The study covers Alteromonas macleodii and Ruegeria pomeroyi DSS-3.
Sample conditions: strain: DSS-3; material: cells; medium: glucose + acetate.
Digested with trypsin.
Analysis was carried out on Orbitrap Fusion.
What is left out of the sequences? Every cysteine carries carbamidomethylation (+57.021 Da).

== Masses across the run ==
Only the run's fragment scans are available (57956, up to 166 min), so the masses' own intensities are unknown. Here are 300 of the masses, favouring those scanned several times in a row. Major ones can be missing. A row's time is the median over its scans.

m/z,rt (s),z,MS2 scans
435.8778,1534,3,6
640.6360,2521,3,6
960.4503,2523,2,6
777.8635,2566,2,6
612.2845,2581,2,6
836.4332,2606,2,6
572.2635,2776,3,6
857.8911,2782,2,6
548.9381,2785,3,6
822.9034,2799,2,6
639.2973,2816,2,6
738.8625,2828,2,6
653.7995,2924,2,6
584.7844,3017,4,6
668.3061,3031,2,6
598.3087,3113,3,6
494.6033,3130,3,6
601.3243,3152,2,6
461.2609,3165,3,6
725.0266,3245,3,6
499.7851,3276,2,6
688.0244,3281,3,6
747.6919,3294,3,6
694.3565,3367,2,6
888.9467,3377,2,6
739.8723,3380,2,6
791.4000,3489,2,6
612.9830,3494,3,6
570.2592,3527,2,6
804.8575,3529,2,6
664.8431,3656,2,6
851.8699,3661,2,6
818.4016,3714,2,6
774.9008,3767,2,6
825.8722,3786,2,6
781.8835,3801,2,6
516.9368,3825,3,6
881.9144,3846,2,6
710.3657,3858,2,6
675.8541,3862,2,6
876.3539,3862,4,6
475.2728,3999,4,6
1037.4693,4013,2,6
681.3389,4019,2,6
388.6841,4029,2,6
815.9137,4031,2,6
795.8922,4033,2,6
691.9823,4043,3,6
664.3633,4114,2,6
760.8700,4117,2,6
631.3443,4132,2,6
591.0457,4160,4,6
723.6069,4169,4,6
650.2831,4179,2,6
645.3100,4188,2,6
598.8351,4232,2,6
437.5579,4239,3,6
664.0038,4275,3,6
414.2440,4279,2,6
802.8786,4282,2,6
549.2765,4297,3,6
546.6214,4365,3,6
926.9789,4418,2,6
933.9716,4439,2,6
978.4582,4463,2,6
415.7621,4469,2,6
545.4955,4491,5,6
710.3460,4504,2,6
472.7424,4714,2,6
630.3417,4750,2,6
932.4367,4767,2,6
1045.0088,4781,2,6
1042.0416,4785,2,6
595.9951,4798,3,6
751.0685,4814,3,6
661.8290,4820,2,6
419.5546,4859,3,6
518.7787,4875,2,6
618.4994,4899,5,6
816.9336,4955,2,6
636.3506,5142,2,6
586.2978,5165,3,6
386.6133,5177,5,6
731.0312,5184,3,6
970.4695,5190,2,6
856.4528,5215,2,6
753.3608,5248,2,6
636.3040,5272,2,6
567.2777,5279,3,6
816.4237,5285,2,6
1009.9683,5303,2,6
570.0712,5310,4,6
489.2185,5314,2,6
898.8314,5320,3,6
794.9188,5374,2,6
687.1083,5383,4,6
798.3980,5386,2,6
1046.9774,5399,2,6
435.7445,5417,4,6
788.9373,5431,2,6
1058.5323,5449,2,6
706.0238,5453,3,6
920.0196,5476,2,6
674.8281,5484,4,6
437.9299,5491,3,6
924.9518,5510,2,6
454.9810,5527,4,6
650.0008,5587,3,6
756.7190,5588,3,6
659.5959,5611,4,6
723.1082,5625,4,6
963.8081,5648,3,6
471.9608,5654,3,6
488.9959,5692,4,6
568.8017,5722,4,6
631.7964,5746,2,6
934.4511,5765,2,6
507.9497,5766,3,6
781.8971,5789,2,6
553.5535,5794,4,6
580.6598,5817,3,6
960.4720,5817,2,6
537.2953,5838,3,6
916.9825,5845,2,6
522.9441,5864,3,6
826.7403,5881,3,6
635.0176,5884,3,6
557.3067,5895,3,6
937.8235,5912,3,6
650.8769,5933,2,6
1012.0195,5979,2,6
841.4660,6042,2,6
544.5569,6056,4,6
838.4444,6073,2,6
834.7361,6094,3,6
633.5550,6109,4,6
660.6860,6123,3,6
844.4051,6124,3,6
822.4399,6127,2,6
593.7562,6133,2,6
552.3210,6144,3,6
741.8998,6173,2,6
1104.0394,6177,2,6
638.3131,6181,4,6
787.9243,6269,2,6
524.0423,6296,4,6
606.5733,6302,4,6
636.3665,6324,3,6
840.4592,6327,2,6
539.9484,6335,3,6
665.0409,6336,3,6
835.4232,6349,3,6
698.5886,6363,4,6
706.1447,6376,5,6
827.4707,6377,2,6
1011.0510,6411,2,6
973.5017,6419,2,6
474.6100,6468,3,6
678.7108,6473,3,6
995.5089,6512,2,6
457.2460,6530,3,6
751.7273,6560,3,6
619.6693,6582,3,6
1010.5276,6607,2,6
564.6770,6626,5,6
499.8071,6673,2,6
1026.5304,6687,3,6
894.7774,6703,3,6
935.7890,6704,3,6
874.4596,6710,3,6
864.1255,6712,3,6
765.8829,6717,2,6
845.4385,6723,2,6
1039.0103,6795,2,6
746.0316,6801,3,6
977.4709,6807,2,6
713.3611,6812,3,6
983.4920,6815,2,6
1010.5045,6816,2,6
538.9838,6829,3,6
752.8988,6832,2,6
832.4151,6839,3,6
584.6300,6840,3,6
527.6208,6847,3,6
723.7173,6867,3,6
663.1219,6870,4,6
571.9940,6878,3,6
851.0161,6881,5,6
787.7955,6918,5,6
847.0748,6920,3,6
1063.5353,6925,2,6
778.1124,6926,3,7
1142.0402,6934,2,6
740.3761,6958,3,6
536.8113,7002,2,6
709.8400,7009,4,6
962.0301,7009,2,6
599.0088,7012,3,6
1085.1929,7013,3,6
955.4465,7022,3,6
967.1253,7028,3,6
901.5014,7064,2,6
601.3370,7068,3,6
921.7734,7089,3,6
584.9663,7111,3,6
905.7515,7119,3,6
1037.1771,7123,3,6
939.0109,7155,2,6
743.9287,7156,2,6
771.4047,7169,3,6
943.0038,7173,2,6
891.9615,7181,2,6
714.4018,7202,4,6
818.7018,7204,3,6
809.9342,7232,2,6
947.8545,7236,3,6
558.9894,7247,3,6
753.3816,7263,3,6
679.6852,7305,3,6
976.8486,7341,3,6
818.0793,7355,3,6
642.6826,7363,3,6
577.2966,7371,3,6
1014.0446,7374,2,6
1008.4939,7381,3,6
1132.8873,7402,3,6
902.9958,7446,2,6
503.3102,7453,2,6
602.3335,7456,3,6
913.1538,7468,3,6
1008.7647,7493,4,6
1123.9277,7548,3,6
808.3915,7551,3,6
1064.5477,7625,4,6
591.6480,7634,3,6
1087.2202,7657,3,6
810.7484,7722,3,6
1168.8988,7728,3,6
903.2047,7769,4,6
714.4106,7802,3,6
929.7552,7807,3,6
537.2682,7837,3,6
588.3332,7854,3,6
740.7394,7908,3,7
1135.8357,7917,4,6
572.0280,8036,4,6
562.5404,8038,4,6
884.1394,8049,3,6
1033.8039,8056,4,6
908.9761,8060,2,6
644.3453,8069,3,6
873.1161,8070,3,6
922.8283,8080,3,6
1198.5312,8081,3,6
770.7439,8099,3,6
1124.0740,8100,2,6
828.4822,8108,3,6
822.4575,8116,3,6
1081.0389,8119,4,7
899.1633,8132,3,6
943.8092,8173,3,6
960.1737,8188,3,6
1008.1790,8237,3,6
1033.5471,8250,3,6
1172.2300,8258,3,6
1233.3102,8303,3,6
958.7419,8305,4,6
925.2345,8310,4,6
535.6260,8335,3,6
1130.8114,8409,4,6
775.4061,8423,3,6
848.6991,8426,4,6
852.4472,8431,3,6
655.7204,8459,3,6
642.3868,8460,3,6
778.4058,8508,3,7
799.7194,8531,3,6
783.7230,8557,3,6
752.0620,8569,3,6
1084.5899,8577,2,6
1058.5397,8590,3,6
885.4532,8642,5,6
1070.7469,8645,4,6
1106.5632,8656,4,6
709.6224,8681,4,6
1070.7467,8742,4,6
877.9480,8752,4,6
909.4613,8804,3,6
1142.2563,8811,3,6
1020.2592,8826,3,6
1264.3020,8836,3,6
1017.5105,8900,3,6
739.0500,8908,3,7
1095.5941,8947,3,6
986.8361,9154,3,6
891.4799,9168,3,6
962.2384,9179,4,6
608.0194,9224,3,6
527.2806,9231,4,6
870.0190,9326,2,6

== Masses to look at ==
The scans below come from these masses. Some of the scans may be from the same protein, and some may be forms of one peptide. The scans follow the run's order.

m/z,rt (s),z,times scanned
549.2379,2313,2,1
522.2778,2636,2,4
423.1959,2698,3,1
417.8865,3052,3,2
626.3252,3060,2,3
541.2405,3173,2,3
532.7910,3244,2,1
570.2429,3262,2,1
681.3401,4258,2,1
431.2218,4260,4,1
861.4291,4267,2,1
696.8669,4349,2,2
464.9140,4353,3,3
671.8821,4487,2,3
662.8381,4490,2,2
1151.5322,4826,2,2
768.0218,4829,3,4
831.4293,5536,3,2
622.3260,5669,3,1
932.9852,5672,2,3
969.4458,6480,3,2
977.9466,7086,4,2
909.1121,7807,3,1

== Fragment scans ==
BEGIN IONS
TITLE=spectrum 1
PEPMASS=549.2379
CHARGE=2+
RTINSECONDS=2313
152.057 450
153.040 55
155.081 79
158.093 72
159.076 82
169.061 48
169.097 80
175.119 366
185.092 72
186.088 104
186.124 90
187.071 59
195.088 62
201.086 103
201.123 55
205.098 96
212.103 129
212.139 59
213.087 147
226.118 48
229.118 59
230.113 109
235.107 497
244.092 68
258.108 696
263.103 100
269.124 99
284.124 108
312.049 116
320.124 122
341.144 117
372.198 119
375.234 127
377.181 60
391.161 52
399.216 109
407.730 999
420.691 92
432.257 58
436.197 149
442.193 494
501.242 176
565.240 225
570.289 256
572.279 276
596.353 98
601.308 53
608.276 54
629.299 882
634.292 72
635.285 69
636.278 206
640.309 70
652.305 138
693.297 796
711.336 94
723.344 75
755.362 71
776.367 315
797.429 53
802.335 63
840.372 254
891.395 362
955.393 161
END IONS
Fragment matches: y1-NH3 = 158.093, y1 = 175.119, a3 = 230.113, b3 = 258.108, internal DFG = 320.124, y3-CH4SO = 372.198, internal ADFG = 391.161, y7²⁺ = 420.691, y3 = 436.197, y4-CH4SO = 501.242, y4 = 565.240, y5-CH4SO = 572.279, y6-CH4SO = 629.299, y5 = 636.278, y6 = 693.297, y7-CH4SO = 776.367, y7 = 840.372, y8-CH4SO = 891.395, y8 = 955.393
First choice: AADFGAENM[+15.9949]R, probability 99%
From: Protein translocase subunit SecA 1 (secA1, Q5LWK0)

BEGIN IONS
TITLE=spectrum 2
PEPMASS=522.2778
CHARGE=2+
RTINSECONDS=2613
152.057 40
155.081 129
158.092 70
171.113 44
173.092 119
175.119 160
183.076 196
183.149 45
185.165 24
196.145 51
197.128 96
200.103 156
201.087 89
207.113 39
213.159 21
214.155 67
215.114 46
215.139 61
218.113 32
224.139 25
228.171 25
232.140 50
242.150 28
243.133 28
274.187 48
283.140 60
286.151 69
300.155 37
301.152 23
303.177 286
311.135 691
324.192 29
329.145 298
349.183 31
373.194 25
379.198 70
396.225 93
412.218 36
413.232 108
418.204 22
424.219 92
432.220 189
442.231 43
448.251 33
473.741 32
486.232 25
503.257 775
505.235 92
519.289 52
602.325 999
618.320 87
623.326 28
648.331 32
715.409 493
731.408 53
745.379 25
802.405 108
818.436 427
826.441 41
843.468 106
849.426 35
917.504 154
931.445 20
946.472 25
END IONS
Fragment matches: y1-NH3 = 158.092, internal VA = 171.113, a2 = 173.092, y1 = 175.119, b2-H2O = 183.076, internal IV-CO = 185.165, internal AQ = 200.103, b2 = 201.087, internal IV = 213.159, internal QI-CO = 214.155, y2-NH3 = 215.114, y2 = 232.140, internal QI = 242.150, y3-NH3 = 286.151, internal VAE = 300.155, a3 = 301.152, y3 = 303.177, b3-H2O = 311.135, b3 = 329.145, y8-H2O²⁺ = 413.232, b4-H2O = 424.219, y4 = 432.220, b4 = 442.231, y5-NH3 = 486.232, y5 = 503.257, y6 = 602.325, y7 = 715.409, y8-NH3 = 826.441, y8 = 843.468
First choice: EAQIVAEAGR, probability 99%
From: Protein translocase subunit SecA 1 (secA1, Q5LWK0)

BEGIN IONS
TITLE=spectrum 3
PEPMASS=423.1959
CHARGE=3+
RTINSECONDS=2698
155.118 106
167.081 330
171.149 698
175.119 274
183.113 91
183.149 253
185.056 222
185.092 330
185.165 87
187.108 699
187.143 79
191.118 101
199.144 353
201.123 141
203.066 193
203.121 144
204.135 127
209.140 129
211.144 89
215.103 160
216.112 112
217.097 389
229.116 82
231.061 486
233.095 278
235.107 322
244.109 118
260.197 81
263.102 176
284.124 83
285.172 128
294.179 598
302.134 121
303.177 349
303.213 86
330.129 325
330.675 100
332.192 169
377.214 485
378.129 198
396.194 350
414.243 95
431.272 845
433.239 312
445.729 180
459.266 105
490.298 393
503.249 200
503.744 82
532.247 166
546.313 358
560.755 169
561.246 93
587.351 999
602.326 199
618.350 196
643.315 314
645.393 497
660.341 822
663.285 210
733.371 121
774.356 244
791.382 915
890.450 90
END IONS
Fragment matches: a2 = 235.107, b2 = 263.102, y2 = 303.213, internal DDV = 330.129, y5²⁺ = 330.675, b3 = 378.129, y6²⁺ = 396.194, y3-NH3 = 414.243, y3 = 431.272, y7²⁺ = 445.729, y9²⁺ = 560.755, y5-NH3 = 643.315, y5 = 660.341, y6-NH3 = 774.356, y6 = 791.382, y7 = 890.450
First choice: FDDVMNDQRK, probability 99%
From: Protein translocase subunit SecA 1 (secA1, Q5LWK0)

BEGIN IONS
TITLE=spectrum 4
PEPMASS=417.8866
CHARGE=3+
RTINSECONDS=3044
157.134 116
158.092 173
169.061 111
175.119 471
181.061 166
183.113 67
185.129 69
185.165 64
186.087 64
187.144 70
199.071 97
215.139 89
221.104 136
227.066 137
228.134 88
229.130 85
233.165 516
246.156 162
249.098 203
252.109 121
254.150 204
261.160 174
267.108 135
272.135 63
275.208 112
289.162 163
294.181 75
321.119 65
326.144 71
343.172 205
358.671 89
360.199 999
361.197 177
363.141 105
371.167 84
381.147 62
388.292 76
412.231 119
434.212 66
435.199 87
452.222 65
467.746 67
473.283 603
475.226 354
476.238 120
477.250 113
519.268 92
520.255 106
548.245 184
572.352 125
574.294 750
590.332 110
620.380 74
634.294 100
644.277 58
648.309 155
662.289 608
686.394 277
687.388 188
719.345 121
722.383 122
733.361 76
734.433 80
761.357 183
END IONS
Fragment matches: y1-NH3 = 158.092, b2-H2O = 169.061, y1 = 175.119, internal NA = 186.087, internal LN = 228.134, y2-NH3 = 229.130, y2 = 246.156, internal EH-H2O = 249.098, internal HN = 252.109, internal EH = 267.108, y3-NH3 = 343.172, y3 = 360.199, y7²⁺ = 412.231, y8-H2O²⁺ = 467.746, y4 = 473.283, b5-H2O = 548.245, y5 = 572.352, b6-H2O = 662.289, y6 = 686.394, b7-H2O = 761.357
First choice: EGIEHNVLNAR, probability 99%
From: Protein translocase subunit SecA 1 (secA1, Q5LWK0)

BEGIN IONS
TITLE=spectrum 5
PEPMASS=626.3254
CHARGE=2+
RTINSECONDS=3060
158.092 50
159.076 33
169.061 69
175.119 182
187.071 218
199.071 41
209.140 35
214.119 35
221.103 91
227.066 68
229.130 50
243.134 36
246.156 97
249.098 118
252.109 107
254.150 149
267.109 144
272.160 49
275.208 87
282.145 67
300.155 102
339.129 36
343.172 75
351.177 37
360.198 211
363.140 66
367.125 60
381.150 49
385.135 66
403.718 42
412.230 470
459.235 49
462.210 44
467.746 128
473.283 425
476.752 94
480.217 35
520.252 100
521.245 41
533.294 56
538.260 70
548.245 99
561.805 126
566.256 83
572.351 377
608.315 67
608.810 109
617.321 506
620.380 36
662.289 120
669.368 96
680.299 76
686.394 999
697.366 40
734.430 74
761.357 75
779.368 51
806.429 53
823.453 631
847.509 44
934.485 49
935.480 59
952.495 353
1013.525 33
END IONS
The same neutral mass as scan 4, at another charge and at about the same time. Shared peaks include that scan's y1, y2, y3, y4, y5, y6 and y7²⁺.
Fragment matches: y1-NH3 = 158.092, a2 = 159.076, b2-H2O = 169.061, y1 = 175.119, b2 = 187.071, internal NV = 214.119, y2-NH3 = 229.130, internal IE = 243.134, y2 = 246.156, internal EH-H2O = 249.098, internal HN = 252.109, internal EH = 267.109, a3 = 272.160, b3-H2O = 282.145, b3 = 300.155, y3-NH3 = 343.172, internal HNV = 351.177, y3 = 360.198, internal EHN-H2O = 363.140, internal EHN = 381.150, y7-NH3²⁺ = 403.718, y7²⁺ = 412.230, y8-H2O²⁺ = 467.746, y4 = 473.283, y8²⁺ = 476.752, internal EHNV = 480.217, y9²⁺ = 533.294, a5 = 538.260, b5-H2O = 548.245, y10²⁺ = 561.805, b5 = 566.256, y5 = 572.351, precursor-H2O²⁺ = 617.321, b6-H2O = 662.289, y6-NH3 = 669.368, b6 = 680.299, y6 = 686.394, b7-H2O = 761.357, b7 = 779.368, y7-NH3 = 806.429, y7 = 823.453, y8-H2O = 934.485, y8 = 952.495
First choice: EGIEHNVLNAR, probability 99%
From: Protein translocase subunit SecA 1 (secA1, Q5LWK0)

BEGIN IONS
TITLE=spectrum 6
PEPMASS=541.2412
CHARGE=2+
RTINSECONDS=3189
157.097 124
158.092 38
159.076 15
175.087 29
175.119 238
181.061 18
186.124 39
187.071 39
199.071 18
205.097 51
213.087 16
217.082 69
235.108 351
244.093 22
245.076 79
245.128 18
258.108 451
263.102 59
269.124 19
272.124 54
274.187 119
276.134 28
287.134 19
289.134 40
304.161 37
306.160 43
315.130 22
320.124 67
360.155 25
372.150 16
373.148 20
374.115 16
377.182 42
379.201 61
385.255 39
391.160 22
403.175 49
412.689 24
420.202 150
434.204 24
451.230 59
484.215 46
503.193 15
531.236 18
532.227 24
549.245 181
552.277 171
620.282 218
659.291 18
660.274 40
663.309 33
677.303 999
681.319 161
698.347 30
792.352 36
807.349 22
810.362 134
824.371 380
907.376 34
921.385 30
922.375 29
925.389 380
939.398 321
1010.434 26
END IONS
Relative to scan 1, the neutral mass is about 15.99 Da lighter. Shared peaks include scan 1's b3 and y1. Shifted by that mass: that scan's y3 to 420.202, y4 to 549.245, y5 to 620.282, y6 to 677.303, y7 to 824.371.
Fragment matches: y1-NH3 = 158.092, internal AD-CO = 159.076, y1 = 175.119, internal AD = 187.071, internal FG = 205.097, internal DF-CO = 235.108, internal EN = 244.093, b3 = 258.108, internal DF = 263.102, internal FGA = 276.134, y2-NH3 = 289.134, y2 = 306.160, internal AEN = 315.130, internal DFG = 320.124, internal GAEN = 372.150, internal ADFG = 391.160, y3-NH3 = 403.175, y7²⁺ = 412.689, y3 = 420.202, y4-H2O = 531.236, y4 = 549.245, y5 = 620.282, y6-H2O = 659.291, y6-NH3 = 660.274, y6 = 677.303, y7-NH3 = 807.349, y7 = 824.371, y8-H2O = 921.385, y8-NH3 = 922.375, y8 = 939.398, y9 = 1010.434
First choice: AADFGAENMR, probability 99%
From: Protein translocase subunit SecA 1 (secA1, Q5LWK0)

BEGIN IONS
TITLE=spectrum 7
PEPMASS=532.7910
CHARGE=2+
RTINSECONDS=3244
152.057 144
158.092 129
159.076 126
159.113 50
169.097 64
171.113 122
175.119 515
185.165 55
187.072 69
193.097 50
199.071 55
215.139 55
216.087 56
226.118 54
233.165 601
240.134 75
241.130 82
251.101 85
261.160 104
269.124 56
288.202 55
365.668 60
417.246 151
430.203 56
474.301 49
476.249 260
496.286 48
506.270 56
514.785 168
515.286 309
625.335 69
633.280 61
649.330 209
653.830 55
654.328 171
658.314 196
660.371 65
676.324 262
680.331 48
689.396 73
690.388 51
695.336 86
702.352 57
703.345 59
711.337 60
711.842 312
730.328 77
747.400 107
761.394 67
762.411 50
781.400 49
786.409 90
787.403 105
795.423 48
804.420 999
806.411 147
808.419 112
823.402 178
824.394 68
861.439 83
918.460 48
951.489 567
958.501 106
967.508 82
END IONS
Fragment matches: a2 = 233.165, b2 = 261.160, internal GSER = 430.203, y8²⁺ = 476.249, y5 = 660.371, y6 = 747.400, b7-NH3 = 786.409, y7 = 804.420, b8 = 918.460, y8 = 951.489
First choice: IFGSERLDK, probability 90%
From: Protein translocase subunit SecA 1 (secA1, Q5LWK0)

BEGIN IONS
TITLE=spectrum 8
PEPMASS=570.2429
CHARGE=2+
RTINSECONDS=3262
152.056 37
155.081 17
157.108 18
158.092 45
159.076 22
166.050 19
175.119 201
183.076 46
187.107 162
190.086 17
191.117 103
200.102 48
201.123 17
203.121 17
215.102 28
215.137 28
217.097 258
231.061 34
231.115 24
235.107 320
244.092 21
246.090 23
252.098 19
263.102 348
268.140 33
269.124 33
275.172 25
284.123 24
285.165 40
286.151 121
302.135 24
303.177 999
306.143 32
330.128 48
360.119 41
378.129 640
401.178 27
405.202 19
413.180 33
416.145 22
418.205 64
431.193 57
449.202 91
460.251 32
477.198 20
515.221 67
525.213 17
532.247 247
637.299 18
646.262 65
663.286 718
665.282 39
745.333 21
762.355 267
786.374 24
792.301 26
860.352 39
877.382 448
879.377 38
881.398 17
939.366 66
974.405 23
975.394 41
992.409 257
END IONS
Against scan 3, this peptide measures about 128.09 Da lighter. The peaks in common include that scan's b2 and b3. Shifted by that mass: scan 3's y2 to 175.119 (y1 here), y3 to 303.177 (y2 here), y5 to 532.247 (y4 here), y6 to 663.286 (y5 here), y7 to 762.355 (y6 here).
Fragment matches: y1-H2O = 157.108, y1-NH3 = 158.092, y1 = 175.119, internal DV-CO = 187.107, internal VM-CO = 203.121, internal DV = 215.102, internal DD = 231.061, internal VM = 231.115, a2 = 235.107, internal DQ = 244.092, internal MN = 246.090, b2 = 263.102, y2-H2O = 285.165, y2-NH3 = 286.151, y2 = 303.177, internal DDV = 330.128, b3-H2O = 360.119, b3 = 378.129, y3-NH3 = 401.178, y3 = 418.205, a4 = 449.202, b4 = 477.198, y4-NH3 = 515.221, y4 = 532.247, y5-NH3 = 646.262, y5 = 663.286, y6-NH3 = 745.333, y6 = 762.355, y7-NH3 = 860.352, y7 = 877.382, y8-H2O = 974.405, y8 = 992.409
First choice: FDDVMNDQR, probability 99%
From: Protein translocase subunit SecA 1 (secA1, Q5LWK0)

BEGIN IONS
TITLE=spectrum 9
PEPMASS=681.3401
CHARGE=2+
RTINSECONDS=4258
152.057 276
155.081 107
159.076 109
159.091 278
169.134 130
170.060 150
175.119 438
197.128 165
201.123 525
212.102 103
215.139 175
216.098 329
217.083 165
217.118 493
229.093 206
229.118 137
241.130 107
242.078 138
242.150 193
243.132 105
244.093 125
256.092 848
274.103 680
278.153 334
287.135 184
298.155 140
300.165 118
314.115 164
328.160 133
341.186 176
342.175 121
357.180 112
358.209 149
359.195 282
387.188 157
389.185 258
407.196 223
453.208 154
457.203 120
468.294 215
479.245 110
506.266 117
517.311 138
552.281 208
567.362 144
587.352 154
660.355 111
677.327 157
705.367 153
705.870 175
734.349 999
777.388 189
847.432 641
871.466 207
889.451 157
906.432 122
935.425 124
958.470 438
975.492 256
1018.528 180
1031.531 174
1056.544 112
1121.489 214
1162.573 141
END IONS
Fragment matches: b2 = 159.076, internal GGN = 229.093, b3-H2O = 256.092, b3 = 274.103, y2 = 278.153, internal GGNV = 328.160, internal LGGN = 342.175, a4 = 359.195, b4 = 387.188, y3-H2O = 389.185, y3 = 407.196, y9-H2O²⁺ = 479.245, y4 = 506.266, y6 = 677.327, y7 = 734.349, y8 = 847.432, y9-NH3 = 958.470, y9 = 975.492
First choice: GTDIQLGGNVEMK, probability 99%
From: Protein translocase subunit SecA 1 (secA1, Q5LWK0)

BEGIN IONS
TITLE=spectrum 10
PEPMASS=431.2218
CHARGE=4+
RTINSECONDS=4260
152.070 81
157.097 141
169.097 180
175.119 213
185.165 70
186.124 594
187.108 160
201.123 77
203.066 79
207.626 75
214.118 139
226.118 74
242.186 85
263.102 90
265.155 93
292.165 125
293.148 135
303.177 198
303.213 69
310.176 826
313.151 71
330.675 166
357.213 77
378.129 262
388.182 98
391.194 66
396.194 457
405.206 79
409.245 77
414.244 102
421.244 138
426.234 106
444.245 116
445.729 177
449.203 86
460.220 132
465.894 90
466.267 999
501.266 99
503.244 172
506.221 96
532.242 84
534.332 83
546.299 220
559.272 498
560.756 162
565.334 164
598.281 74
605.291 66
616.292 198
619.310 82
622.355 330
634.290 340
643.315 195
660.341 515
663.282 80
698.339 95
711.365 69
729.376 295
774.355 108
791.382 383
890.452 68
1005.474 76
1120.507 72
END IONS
Relative to scan 3, the neutral mass is about 454.29 Da heavier. Recurring here: scan 3's y2, y5, y5²⁺, y6, y6²⁺, y7, y7²⁺ and y9²⁺.
Fragment matches: a2 = 186.124, y3-NH3²⁺ = 207.626, b2 = 214.118, internal LK = 242.186, internal FD = 263.102, y2 = 303.213, b3-NH3 = 310.176, y5²⁺ = 330.675, internal FDD = 378.129, y6²⁺ = 396.194, y3-NH3 = 414.244, y7²⁺ = 445.729, y11³⁺ = 465.894, y8²⁺ = 503.244, internal KFDD = 506.221, y4 = 546.299, y9²⁺ = 560.756, y10²⁺ = 634.290, y5-NH3 = 643.315, y5 = 660.341, y11²⁺ = 698.339, y6-NH3 = 774.355, y6 = 791.382, y7 = 890.452, y8 = 1005.474, y9 = 1120.507
First choice: NVLKFDDVMNDQRK, probability 99%
From: Protein translocase subunit SecA 1 (secA1, Q5LWK0)
Likely co-fragmented peptide: SDKIDLGVGVYK/3 at m/z 431.91, with b2 = 203.066, y3 = 409.245, b4 = 444.245, y4 = 466.267, b5 = 559.272, y5 = 565.334, y6 = 622.355, b7 = 729.376

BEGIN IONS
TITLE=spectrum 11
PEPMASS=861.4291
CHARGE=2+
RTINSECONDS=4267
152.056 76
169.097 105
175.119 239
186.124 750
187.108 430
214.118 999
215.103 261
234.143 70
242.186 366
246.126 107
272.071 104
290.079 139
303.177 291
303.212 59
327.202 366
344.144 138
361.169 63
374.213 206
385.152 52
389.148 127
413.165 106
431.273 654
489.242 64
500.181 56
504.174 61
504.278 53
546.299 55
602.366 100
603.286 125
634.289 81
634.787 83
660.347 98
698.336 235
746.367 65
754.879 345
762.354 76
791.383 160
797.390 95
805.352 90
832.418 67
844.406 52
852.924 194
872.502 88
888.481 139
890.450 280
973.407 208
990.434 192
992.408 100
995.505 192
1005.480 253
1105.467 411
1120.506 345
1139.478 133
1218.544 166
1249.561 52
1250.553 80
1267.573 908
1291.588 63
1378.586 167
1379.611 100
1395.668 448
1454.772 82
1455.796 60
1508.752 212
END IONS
Same neutral mass as scan 10, at another charge and at about the same time. Recurring here: scan 10's y4, y5, y6, y7, y8, y9, y10²⁺ and y11²⁺.
Fragment matches: a2 = 186.124, internal DV-CO = 187.108, b2 = 214.118, internal DV = 215.103, internal LK = 242.186, y2 = 303.212, b3 = 327.202, y3 = 431.273, internal LKFD = 504.278, y4 = 546.299, b5 = 602.366, y10²⁺ = 634.289, y10²⁺ iso1 = 634.787, y5 = 660.347, y11²⁺ = 698.336, y12-NH3²⁺ = 746.367, y12²⁺ = 754.879, y6 = 791.383, b7 = 832.418, precursor-NH3²⁺ = 852.924, y7 = 890.450, y8 = 1005.480, y9 = 1120.506, y10-H2O = 1249.561, y10-NH3 = 1250.553, y10 = 1267.573, b11 = 1291.588, y11 = 1395.668, y12 = 1508.752
First choice: NVLKFDDVMNDQRK, probability 90%
From: Protein translocase subunit SecA 1 (secA1, Q5LWK0)

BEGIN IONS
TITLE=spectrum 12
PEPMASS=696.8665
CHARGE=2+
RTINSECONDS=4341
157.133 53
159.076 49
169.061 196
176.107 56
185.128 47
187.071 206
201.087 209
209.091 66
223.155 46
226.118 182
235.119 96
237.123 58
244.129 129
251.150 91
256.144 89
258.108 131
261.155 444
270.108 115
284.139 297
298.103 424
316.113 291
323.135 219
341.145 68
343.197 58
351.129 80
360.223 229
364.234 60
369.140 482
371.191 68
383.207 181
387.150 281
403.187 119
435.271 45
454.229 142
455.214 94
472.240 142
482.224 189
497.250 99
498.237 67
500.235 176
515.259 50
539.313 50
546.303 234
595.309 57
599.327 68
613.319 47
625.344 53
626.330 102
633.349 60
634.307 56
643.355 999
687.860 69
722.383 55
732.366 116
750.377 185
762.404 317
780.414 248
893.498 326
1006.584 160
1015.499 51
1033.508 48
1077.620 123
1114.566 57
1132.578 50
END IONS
Fragment matches: internal AI-CO = 157.133, a2 = 159.076, b2-H2O = 169.061, internal AI = 185.128, b2 = 187.071, internal EA = 201.087, internal IH-CO = 223.155, internal HP = 235.119, y2-NH3 = 244.129, internal IH = 251.150, internal PW-CO = 256.144, internal GEA = 258.108, y2 = 261.155, internal PW = 284.139, b3-H2O = 298.103, b3 = 316.113, y3-NH3 = 343.197, y3 = 360.223, internal IIH = 364.234, b4-H2O = 369.140, internal GEAI = 371.191, internal PWV = 383.207, b4 = 387.150, internal AIIH = 435.271, a5 = 472.240, b5-H2O = 482.224, internal PWVN = 497.250, b5 = 500.235, y9²⁺ = 539.313, y4 = 546.303, b6-H2O = 595.309, b6 = 613.319, y5-NH3 = 626.330, y5 = 643.355, precursor-H2O²⁺ = 687.860, a7 = 722.383, b7-H2O = 732.366, b7 = 750.377, y6 = 780.414, y7 = 893.498, y8 = 1006.584, b9-H2O = 1015.499, b9 = 1033.508, y9 = 1077.620, b10-H2O = 1114.566, b10 = 1132.578
First choice: EGEAIIHPWVNK, probability 99%
From: Protein translocase subunit SecA 1 (secA1, Q5LWK0)

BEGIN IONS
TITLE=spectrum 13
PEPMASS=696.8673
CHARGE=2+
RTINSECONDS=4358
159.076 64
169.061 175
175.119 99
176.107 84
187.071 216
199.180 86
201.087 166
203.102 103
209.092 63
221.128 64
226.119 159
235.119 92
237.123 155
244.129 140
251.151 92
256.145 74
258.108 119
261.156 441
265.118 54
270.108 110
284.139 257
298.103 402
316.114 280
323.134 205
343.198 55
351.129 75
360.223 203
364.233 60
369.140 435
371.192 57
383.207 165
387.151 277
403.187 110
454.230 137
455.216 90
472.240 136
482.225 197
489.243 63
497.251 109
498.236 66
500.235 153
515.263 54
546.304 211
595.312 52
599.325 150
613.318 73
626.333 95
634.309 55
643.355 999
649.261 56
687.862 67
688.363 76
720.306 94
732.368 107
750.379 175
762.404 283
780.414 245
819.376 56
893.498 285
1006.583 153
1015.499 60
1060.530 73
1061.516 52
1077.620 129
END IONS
Same precursor as scan 12 and at about the same time. Shared peaks include that scan's y2, y3, y4, y5, y6, y7, y8 and y9.
Fragment matches: a2 = 159.076, b2-H2O = 169.061, b2 = 187.071, internal EA = 201.087, internal HP = 235.119, y2-NH3 = 244.129, internal IH = 251.151, internal PW-CO = 256.145, internal GEA = 258.108, y2 = 261.156, internal PW = 284.139, b3-H2O = 298.103, b3 = 316.114, y3-NH3 = 343.198, y3 = 360.223, internal IIH = 364.233, b4-H2O = 369.140, internal GEAI = 371.192, internal PWV = 383.207, b4 = 387.151, a5 = 472.240, b5-H2O = 482.225, internal PWVN = 497.251, b5 = 500.235, y4 = 546.304, b6-H2O = 595.312, b6 = 613.318, y5-NH3 = 626.333, y5 = 643.355, precursor-H2O²⁺ = 687.862, precursor-H2O²⁺ iso1 = 688.363, b7-H2O = 732.368, b7 = 750.379, y6 = 780.414, y7 = 893.498, y8 = 1006.583, b9-H2O = 1015.499, y9 = 1077.620
First choice: EGEAIIHPWVNK, probability 99%
From: Protein translocase subunit SecA 1 (secA1, Q5LWK0)

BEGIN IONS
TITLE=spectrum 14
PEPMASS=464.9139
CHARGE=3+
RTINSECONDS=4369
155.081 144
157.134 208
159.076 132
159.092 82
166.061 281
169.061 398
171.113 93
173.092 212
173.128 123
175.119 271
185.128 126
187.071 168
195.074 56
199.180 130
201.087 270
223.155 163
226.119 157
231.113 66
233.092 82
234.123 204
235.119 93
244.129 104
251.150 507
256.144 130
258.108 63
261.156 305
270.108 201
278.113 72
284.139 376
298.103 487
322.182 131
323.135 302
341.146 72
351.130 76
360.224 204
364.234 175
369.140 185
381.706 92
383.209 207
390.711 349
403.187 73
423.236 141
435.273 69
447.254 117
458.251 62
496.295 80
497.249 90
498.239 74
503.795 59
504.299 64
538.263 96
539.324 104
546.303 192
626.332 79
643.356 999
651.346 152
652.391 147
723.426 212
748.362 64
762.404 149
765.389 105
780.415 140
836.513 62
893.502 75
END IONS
The same neutral mass as scan 13, at another charge and at about the same time. The peaks in common include that scan's b2, y2, y3, y4, y5, y6 and y7.
Fragment matches: a2 = 159.076, Imm-W = 159.092, b2-H2O = 169.061, b2 = 187.071, y2-NH3 = 244.129, internal GEA = 258.108, y2 = 261.156, b3-H2O = 298.103, y5²⁺ = 322.182, y3 = 360.224, internal IIH = 364.234, b4-H2O = 369.140, internal PWV = 383.209, y6²⁺ = 390.711, internal AIIH = 435.273, y7²⁺ = 447.254, internal PWVN = 497.249, y8²⁺ = 503.795, y8²⁺ iso1 = 504.299, y4 = 546.303, y5-NH3 = 626.332, y5 = 643.356, y6 = 780.415, y7 = 893.502
First choice: EGEAIIHPWVNK, probability 99%
From: Protein translocase subunit SecA 1 (secA1, Q5LWK0)

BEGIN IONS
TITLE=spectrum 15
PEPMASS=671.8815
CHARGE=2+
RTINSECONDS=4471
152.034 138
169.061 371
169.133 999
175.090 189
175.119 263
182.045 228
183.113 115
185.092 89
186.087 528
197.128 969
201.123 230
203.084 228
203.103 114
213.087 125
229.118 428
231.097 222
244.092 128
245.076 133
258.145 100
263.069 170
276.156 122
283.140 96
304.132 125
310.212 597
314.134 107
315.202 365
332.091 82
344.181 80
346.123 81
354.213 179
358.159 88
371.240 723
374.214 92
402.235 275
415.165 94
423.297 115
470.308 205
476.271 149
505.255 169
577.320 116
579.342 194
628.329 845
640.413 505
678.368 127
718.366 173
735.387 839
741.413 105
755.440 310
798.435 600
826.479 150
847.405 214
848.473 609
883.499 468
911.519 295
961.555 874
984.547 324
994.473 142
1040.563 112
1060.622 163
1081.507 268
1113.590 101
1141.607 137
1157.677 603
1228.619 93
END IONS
Fragment matches: b2-NH3 = 169.061, b2 = 186.087, y2-H2O = 258.145, y2 = 276.156, b3 = 283.140, internal PVL = 310.212, internal PVLL = 423.297, y4 = 476.271, y5 = 577.320, y11²⁺ = 579.342, y6 = 678.368, y7-NH3 = 718.366, y7 = 735.387, y8 = 848.473, y9 = 961.555, y10 = 1060.622, y11 = 1157.677
First choice: GQPVLLGTTSIEK, probability 99%
From: Protein translocase subunit SecA 1 (secA1, Q5LWK0)
Likely co-fragmented peptide: MATELGLPESPAK/2 at m/z 672.35, with b2 = 203.084, b3 = 304.132, y3 = 315.202, y4 = 402.235, y6 = 628.329, y7 = 741.413, y8 = 798.435, y9 = 911.519, y10 = 1040.563, y11 = 1141.607

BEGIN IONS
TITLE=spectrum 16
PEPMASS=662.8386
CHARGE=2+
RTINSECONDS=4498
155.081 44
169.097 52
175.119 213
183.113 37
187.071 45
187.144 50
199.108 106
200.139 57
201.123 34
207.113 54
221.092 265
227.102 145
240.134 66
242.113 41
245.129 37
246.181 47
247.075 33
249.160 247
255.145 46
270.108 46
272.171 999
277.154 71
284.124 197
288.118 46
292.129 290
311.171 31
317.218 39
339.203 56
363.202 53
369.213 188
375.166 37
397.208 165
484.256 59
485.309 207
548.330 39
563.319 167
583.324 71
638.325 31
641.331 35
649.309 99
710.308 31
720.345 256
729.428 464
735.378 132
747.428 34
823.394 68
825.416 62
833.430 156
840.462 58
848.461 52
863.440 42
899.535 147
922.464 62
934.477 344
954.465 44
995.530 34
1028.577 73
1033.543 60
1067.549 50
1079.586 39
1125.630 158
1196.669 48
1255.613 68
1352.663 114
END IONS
Fragment matches: y1 = 175.119, b2 = 221.092, b3 = 292.129, y6 = 649.309, y7 = 720.345, y8 = 833.430, y9 = 934.477, y10 = 1033.543
First choice: YGAVTIATNMAGR, probability 99%
From: Protein translocase subunit SecA 1 (secA1, Q5LWK0)
Likely co-fragmented peptide: KAPEGLPFPAAVK/2 at m/z 662.88, with b2 = 200.139, y2 = 246.181, y3 = 317.218, y5 = 485.309, y7 = 729.428, b8 = 840.462, y9 = 899.535, y10 = 1028.577, b11 = 1079.586, y11 = 1125.630, y12 = 1196.669

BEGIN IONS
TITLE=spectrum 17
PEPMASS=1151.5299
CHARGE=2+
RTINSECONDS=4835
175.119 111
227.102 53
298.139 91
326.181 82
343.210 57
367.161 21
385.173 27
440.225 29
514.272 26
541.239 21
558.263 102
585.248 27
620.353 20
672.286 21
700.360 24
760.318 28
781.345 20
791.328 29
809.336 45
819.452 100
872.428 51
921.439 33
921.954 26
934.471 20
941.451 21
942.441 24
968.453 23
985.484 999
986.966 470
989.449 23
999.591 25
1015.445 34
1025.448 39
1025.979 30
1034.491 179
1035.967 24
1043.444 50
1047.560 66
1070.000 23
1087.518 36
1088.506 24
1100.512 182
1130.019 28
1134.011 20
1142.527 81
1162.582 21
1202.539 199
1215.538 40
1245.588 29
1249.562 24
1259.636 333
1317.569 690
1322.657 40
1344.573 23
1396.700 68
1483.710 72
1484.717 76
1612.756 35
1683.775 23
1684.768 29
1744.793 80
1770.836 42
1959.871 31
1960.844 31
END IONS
Fragment matches: y1 = 175.119, y3-NH3 = 326.181, y3 = 343.210, y4-NH3 = 440.225, y5 = 514.272, b6-NH3 = 541.239, b6 = 558.263, b10-NH3 = 941.451, y17-NH3²⁺ = 942.441, y9-NH3 = 968.453, y9 = 985.484, b11 = 1087.518, y10 = 1100.512, precursor-H2O²⁺ = 1142.527, b12 = 1202.539, y11 = 1215.538, b13 = 1317.569, y12 = 1344.573, y16 = 1744.793
First choice: ASGDARPGFVEDDPSTWGNPAR, probability 90%
From: Protein translocase subunit SecA 1 (secA1, Q5LWK0)
Likely co-fragmented peptide: YAPEASAESHPDLDQAAGFAVR/2 at m/z 1151.53, with y6 = 620.353, y8 = 819.452, y9 = 934.471, b10 = 1043.444, y10 = 1047.560, y11 = 1162.582, y12 = 1259.636, y13 = 1396.700, y17 = 1770.836

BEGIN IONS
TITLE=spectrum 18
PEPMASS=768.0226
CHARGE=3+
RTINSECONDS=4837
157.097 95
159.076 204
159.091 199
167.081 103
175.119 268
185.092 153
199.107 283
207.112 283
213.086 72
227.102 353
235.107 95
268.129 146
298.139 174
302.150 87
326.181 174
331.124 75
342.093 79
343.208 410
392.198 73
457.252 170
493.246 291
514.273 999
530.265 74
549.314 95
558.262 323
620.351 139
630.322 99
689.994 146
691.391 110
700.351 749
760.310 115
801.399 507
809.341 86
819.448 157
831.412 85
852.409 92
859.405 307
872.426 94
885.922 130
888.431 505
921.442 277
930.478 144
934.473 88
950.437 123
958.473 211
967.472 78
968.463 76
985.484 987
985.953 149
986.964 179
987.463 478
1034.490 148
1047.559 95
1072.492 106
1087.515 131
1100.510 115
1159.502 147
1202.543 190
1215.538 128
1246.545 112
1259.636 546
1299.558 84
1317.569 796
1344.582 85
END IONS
Same neutral mass as scan 17, at another charge and at about the same time. Recurring here: scan 17's b13, y1, y3, y5, y9, y10, y11 and y12.
Fragment matches: internal PS-CO = 157.097, b2 = 159.076, Imm-W = 159.091, internal PS-H2O = 167.081, y1 = 175.119, internal PS = 185.092, internal DP = 213.086, internal PGF = 302.150, y3-NH3 = 326.181, b4 = 331.124, y3 = 343.208, y7-H2O²⁺ = 392.198, y4 = 457.252, y9²⁺ = 493.246, y5 = 514.273, a6 = 530.265, b6 = 558.262, y6 = 700.351, y7 = 801.399, a9 = 831.412, b9 = 859.405, y8 = 888.431, a10 = 930.478, b10 = 958.473, y9-H2O = 967.472, y9-NH3 = 968.463, y9 = 985.484, y20²⁺ = 1072.492, b11 = 1087.515, y10 = 1100.510, b12 = 1202.543, y11 = 1215.538, b13-H2O = 1299.558, b13 = 1317.569, y12 = 1344.582
First choice: ASGDARPGFVEDDPSTWGNPAR, probability 99%
From: Protein translocase subunit SecA 1 (secA1, Q5LWK0)
Likely co-fragmented peptide: YAPEASAESHPDLDQAAGFAVR/3 at m/z 768.03, with b2 = 235.107, y5 = 549.314, y6 = 620.351, y7 = 691.391, y8 = 819.448, y9 = 934.473, y10 = 1047.559, y12 = 1259.636

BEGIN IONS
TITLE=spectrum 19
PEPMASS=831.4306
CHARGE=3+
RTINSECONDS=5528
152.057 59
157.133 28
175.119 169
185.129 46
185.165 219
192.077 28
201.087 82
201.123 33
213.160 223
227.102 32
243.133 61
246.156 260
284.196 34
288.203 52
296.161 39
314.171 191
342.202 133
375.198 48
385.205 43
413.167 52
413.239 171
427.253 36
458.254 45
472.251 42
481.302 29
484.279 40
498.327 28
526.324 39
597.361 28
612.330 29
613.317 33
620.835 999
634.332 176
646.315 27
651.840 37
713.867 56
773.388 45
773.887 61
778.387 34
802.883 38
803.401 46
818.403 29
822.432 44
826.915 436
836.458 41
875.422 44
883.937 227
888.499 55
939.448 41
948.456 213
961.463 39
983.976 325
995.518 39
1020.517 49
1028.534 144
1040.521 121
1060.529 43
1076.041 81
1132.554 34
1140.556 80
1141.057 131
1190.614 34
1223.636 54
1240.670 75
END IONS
Fragment matches: internal AL-CO = 157.133, y1 = 175.119, internal AL = 185.129, a2 = 185.165, internal EA = 201.087, b2 = 213.160, internal PE = 227.102, internal LE = 243.133, y2 = 246.156, internal LEA-H2O = 296.161, internal LEA = 314.171, b3 = 342.202, y3 = 375.198, internal EALA = 385.205, internal PEAD = 413.167, b4 = 413.239, internal LEAL = 427.253, y8²⁺ = 458.254, a5 = 498.327, b5 = 526.324, b6 = 597.361, y11²⁺ = 620.835, y6 = 646.315, y13²⁺ = 713.867, y14²⁺ = 778.387, y15-NH3²⁺ = 818.403, b8-H2O = 822.432, y15²⁺ = 826.915, y16-NH3²⁺ = 875.422, y16²⁺ = 883.937, y17-H2O²⁺ = 939.448, y17²⁺ = 948.456, y18²⁺ = 983.976, y19²⁺ = 1040.521, y20²⁺ = 1076.041, y21²⁺ = 1140.556, y21²⁺ iso1 = 1141.057, y11-NH3 = 1223.636, y11 = 1240.670
First choice: VLEALAENPEADPVELRAAEEAR, probability 90%
From: Protein translocase subunit SecA 1 (secA1, Q5LWK0)

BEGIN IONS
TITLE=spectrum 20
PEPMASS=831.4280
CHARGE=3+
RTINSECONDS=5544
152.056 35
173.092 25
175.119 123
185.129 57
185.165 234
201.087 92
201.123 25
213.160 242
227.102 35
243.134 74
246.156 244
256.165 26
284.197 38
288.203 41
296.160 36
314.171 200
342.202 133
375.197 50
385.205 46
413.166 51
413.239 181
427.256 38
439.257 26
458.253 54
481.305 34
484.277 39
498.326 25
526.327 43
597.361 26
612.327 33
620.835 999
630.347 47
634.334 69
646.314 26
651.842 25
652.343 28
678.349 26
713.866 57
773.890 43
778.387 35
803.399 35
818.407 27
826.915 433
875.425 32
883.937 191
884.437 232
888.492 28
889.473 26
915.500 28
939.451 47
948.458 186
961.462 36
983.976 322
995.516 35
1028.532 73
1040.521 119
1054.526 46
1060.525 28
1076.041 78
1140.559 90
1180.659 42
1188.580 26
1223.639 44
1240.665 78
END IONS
The same precursor as scan 19 and at about the same time. The peaks in common include scan 19's y14²⁺, y15²⁺, y16²⁺, y17²⁺, y18²⁺, y19²⁺, y20²⁺ and y21²⁺.
Fragment matches: internal EA-CO = 173.092, y1 = 175.119, internal AL = 185.129, a2 = 185.165, internal EA = 201.087, b2 = 213.160, internal PE = 227.102, internal LE = 243.134, y2 = 246.156, internal ALA = 256.165, internal LEA-H2O = 296.160, internal LEA = 314.171, b3 = 342.202, y3 = 375.197, internal PEAD = 413.166, b4 = 413.239, internal LEAL = 427.256, internal PVEL = 439.257, y8²⁺ = 458.253, a5 = 498.326, b5 = 526.327, b6 = 597.361, y11-NH3²⁺ = 612.327, y11²⁺ = 620.835, y6 = 646.314, y12²⁺ = 678.349, y13²⁺ = 713.866, y14²⁺ = 778.387, y15-NH3²⁺ = 818.407, y15²⁺ = 826.915, y16-NH3²⁺ = 875.425, y16²⁺ = 883.937, y16²⁺ iso1 = 884.437, y8 = 915.500, y17-H2O²⁺ = 939.451, y17²⁺ = 948.458, y18²⁺ = 983.976, y19²⁺ = 1040.521, y20²⁺ = 1076.041, y21²⁺ = 1140.559, y22-NH3²⁺ = 1188.580, y11-NH3 = 1223.639, y11 = 1240.665
First choice: VLEALAENPEADPVELRAAEEAR, probability 99%
From: Protein translocase subunit SecA 1 (secA1, Q5LWK0)

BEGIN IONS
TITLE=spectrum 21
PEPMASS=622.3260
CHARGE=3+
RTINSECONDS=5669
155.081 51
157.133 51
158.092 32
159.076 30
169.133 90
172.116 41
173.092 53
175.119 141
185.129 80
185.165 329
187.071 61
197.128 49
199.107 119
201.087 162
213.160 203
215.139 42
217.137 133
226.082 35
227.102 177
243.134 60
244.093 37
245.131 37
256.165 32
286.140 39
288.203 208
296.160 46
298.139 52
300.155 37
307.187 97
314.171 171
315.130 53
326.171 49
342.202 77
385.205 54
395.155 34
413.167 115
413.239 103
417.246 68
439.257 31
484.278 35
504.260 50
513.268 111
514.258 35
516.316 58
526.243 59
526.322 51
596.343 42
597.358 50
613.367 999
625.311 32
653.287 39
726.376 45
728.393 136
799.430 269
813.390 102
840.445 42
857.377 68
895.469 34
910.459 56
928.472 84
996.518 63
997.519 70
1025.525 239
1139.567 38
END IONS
Compared with scan 20, the neutral mass is about 627.31 Da lighter. Shared peaks include scan 20's b2, b3, b4, b5, b6 and y1. Shifted by that mass, divided by the ion's charge: scan 20's y11 to 613.367 (y5 here), y11²⁺ to 307.187 (y5²⁺ here), y15²⁺ to 513.268 (y9²⁺ here).
Fragment matches: internal AL-CO = 157.133, y1-NH3 = 158.092, internal AD-CO = 159.076, internal PV-CO = 169.133, internal EA-CO = 173.092, y1 = 175.119, internal AL = 185.129, a2 = 185.165, internal AD = 187.071, internal PV = 197.128, internal PE-CO = 199.107, internal EA = 201.087, b2 = 213.160, internal LE-CO = 215.139, internal EN-H2O = 226.082, internal PE = 227.102, internal LE = 243.134, internal EN = 244.093, internal ALA = 256.165, y2 = 288.203, internal LEA-H2O = 296.160, internal PEA = 298.139, y5²⁺ = 307.187, internal LEA = 314.171, internal AEN = 315.130, internal PVE = 326.171, b3 = 342.202, internal EALA = 385.205, internal PEAD = 413.167, b4 = 413.239, y3 = 417.246, internal PVEL = 439.257, y9-H2O²⁺ = 504.260, y9²⁺ = 513.268, y4 = 516.316, b5 = 526.322, y5-NH3 = 596.343, b6 = 597.358, y5 = 613.367, y6 = 728.393, y7 = 799.430, b8 = 840.445, y8-H2O = 910.459, y8 = 928.472, y9 = 1025.525, y10 = 1139.567
First choice: VLEALAENPEADPVELR, probability 99%
From: Protein translocase subunit SecA 1 (secA1, Q5LWK0)

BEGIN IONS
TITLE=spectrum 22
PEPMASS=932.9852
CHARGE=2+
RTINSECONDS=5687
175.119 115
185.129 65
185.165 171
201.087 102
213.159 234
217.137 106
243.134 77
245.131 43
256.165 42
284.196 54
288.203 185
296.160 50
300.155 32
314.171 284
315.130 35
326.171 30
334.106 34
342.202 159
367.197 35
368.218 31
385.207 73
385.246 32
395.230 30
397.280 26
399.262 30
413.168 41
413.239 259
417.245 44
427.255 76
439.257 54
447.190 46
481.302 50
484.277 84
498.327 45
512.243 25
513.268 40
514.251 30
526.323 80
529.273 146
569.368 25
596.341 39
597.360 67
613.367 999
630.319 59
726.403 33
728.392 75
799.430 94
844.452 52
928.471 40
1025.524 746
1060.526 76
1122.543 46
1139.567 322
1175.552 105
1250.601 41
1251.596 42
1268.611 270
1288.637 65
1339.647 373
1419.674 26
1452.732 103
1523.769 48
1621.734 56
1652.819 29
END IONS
Same neutral mass as scan 21, at another charge and at about the same time. Shared peaks include that scan's y3, y5, y6, y7, y8, y9, y9²⁺ and y10.
Fragment matches: y1 = 175.119, internal AL = 185.129, a2 = 185.165, internal EA = 201.087, b2 = 213.159, internal LE = 243.134, internal ALA = 256.165, y2 = 288.203, internal LEA-H2O = 296.160, internal LEA = 314.171, internal AEN = 315.130, internal PVE = 326.171, b3 = 342.202, internal EALA = 385.207, a4 = 385.246, b4-H2O = 395.230, internal PEAD = 413.168, b4 = 413.239, y3 = 417.245, internal LEAL = 427.255, internal PVEL = 439.257, a5 = 498.327, y9²⁺ = 513.268, b5 = 526.323, a6 = 569.368, y5-NH3 = 596.341, b6 = 597.360, y5 = 613.367, b7 = 726.403, y6 = 728.392, y7 = 799.430, y8 = 928.471, y9 = 1025.524, y10-NH3 = 1122.543, y10 = 1139.567, y11-H2O = 1250.601, y11-H2O iso1 = 1251.596, y11 = 1268.611, y12 = 1339.647, y13 = 1452.732, y14 = 1523.769, y15 = 1652.819
First choice: VLEALAENPEADPVELR, probability 99%
From: Protein translocase subunit SecA 1 (secA1, Q5LWK0)
Likely co-fragmented peptide: MISDMLDSETLTPQER/2 at m/z 933.43, with b2 = 245.131, b4 = 447.190, y4 = 529.273, y5 = 630.319, y7 = 844.452, y9 = 1060.526, y10 = 1175.552, y11 = 1288.637, y12 = 1419.674, y14 = 1621.734

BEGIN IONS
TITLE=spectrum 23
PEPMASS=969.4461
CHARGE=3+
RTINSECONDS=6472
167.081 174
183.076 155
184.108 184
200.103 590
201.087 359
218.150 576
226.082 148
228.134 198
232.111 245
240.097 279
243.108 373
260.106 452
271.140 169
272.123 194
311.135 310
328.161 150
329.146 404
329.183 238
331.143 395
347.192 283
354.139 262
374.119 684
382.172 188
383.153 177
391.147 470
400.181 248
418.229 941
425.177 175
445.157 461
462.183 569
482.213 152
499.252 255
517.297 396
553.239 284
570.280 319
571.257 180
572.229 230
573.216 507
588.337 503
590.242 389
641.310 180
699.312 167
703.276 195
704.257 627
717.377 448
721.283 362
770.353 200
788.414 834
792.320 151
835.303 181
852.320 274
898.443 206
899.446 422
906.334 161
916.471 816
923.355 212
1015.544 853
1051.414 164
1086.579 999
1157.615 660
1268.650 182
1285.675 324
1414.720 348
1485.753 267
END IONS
Fragment matches: internal AE-H2O = 183.076, internal AQ = 200.103, internal AE = 201.087, y2 = 218.150, internal VQ = 228.134, a2 = 232.111, internal QN = 243.108, b2 = 260.106, internal QAA = 271.140, internal AEA = 272.123, internal QAE-H2O = 311.135, internal AQQ = 328.161, internal QAE = 329.146, y3-H2O = 329.183, internal MAQ = 331.143, y3 = 347.192, b3-NH3 = 374.119, b3 = 391.147, internal AEQA = 400.181, y4 = 418.229, b4-NH3 = 445.157, b4 = 462.183, y5 = 517.297, b5-H2O = 572.229, b5-NH3 = 573.216, y6 = 588.337, b5 = 590.242, b6-H2O = 703.276, b6-NH3 = 704.257, y7 = 717.377, b6 = 721.283, y8 = 788.414, b7-NH3 = 835.303, b7 = 852.320, y9-NH3 = 899.446, b8-NH3 = 906.334, y9 = 916.471, b8 = 923.355, y10 = 1015.544, b9 = 1051.414, y11 = 1086.579, y12 = 1157.615, y13-NH3 = 1268.650, y13 = 1285.675, y14 = 1414.720, y15 = 1485.753
First choice: QMMAQMMAQQNQAEQAAVQAEAVAEAK, probability 99%
From: Protein translocase subunit SecA 1 (secA1, Q5LWK0)

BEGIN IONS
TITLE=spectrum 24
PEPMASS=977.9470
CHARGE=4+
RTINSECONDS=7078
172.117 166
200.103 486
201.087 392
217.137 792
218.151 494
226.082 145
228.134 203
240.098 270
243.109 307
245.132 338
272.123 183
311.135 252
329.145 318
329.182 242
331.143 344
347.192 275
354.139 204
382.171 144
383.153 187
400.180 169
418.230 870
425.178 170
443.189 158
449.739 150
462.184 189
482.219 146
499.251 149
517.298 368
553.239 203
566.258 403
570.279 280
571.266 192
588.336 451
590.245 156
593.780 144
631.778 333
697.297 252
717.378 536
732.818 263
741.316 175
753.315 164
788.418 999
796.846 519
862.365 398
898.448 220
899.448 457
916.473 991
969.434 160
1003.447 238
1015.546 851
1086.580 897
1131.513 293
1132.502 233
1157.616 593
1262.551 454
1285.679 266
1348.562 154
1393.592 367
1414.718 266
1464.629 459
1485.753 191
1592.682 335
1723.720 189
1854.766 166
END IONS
Against scan 23, this peptide measures about 1002.44 Da heavier. Shared peaks include that scan's y8, y9, y10, y11, y12, y13, y14 and y15. Shifted by that mass: scan 23's b2 to 1262.551 (b10 here), b3 to 1393.592 (b11 here), b4 to 1464.629 (b12 here), b5 to 1592.682 (b13 here), b6 to 1723.720 (b14 here).
Fragment matches: internal AQ = 200.103, internal AE = 201.087, a2 = 217.137, y2 = 218.151, internal VQ = 228.134, internal QN = 243.109, b2 = 245.132, internal AEA = 272.123, internal QAE-H2O = 311.135, internal QAE = 329.145, y3-H2O = 329.182, internal MAQ = 331.143, y3 = 347.192, internal AEQA = 400.180, y4 = 418.230, internal NQAE = 443.189, y9-H2O²⁺ = 449.739, internal QMMA = 462.184, y5 = 517.298, b9²⁺ = 566.258, y6 = 588.336, b5 = 590.245, b10²⁺ = 631.778, b11²⁺ = 697.297, y7 = 717.378, b12²⁺ = 732.818, y8 = 788.418, b13²⁺ = 796.846, b14²⁺ = 862.365, y9-NH3 = 899.448, y9 = 916.473, b8 = 1003.447, y10 = 1015.546, y11 = 1086.580, b9 = 1131.513, y12 = 1157.616, b10 = 1262.551, y13 = 1285.679, b11 = 1393.592, y14 = 1414.718, b12 = 1464.629, y15 = 1485.753, b13 = 1592.682, b14 = 1723.720, b15 = 1854.766
First choice: MLSEEEQRQMMAQMMAQQNQAEQAAVQAEAVAEAK, probability 99%
From: Protein translocase subunit SecA 1 (secA1, Q5LWK0)

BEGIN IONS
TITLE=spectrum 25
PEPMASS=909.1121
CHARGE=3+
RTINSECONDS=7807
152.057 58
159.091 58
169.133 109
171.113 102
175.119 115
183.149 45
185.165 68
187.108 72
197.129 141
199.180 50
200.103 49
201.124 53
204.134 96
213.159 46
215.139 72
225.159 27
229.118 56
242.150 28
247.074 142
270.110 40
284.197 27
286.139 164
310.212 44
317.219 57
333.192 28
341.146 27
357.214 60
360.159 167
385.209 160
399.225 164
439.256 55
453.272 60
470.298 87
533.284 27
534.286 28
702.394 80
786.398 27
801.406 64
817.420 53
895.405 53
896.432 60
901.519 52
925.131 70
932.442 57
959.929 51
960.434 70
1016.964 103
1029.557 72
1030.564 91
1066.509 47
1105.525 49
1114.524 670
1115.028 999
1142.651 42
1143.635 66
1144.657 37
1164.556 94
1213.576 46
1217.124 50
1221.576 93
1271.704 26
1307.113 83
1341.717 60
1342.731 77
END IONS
Fragment matches: Imm-W = 159.091, b2 = 171.113, y1 = 175.119, b3 = 284.197, internal GID = 286.139, internal PVI = 310.212, internal GIDV = 385.209, b4 = 399.225, internal PVIE = 439.256, y5 = 702.394, y6 = 817.420, y15²⁺ = 895.405, y7 = 932.442, y16²⁺ = 959.929, y16²⁺ iso1 = 960.434, y19-H2O²⁺ = 1105.525, y19²⁺ = 1114.524, y19²⁺ iso1 = 1115.028, y21²⁺ = 1221.576
First choice: LGIDVPVIEWAAEEGVDDDEIRER, probability 90%
From: Protein translocase subunit SecA 1 (secA1, Q5LWK0)

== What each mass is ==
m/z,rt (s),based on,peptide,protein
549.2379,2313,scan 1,AADFGAENM[+15.9949]R,secA1
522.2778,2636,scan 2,EAQIVAEAGR,secA1
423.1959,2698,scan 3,FDDVMNDQRK,secA1
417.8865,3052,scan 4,EGIEHNVLNAR,secA1
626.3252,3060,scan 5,EGIEHNVLNAR,secA1
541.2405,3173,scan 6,AADFGAENMR,secA1
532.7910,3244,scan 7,IFGSERLDK,secA1
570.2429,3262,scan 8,FDDVMNDQR,secA1
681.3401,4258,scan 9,GTDIQLGGNVEMK,secA1
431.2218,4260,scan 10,NVLKFDDVMNDQRK,secA1
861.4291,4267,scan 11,NVLKFDDVMNDQRK,secA1
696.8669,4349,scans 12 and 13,EGEAIIHPWVNK,secA1
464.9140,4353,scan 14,EGEAIIHPWVNK,secA1
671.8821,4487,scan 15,GQPVLLGTTSIEK,secA1
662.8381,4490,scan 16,YGAVTIATNMAGR,secA1
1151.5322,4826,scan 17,ASGDARPGFVEDDPSTWGNPAR,secA1
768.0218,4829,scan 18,ASGDARPGFVEDDPSTWGNPAR,secA1
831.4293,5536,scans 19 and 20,VLEALAENPEADPVELRAAEEAR,secA1
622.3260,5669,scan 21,VLEALAENPEADPVELR,secA1
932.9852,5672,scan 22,VLEALAENPEADPVELR,secA1
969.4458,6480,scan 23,QMMAQMMAQQNQAEQAAVQAEAVAEAK,secA1
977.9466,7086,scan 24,MLSEEEQRQMMAQMMAQQNQAEQAAVQAEAVAEAK,secA1
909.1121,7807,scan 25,LGIDVPVIEWAAEEGVDDDEIRER,secA1

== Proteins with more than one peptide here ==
- Scans 1, 2, 3, 4, 5, 6, 7, 8, 9, 10, 11, 12, 13, 14, 15, 16, 17, 18, 19, 20, 21, 22, 23, 24 and 25: 17 peptides of Protein translocase subunit SecA 1 (secA1, Q5LWK0). These scans cover residues 439-451, 462-472, 477-535, 592-600, 609-620, 639-652, 709-732, 745-754 and 825-881 of its 901 residues.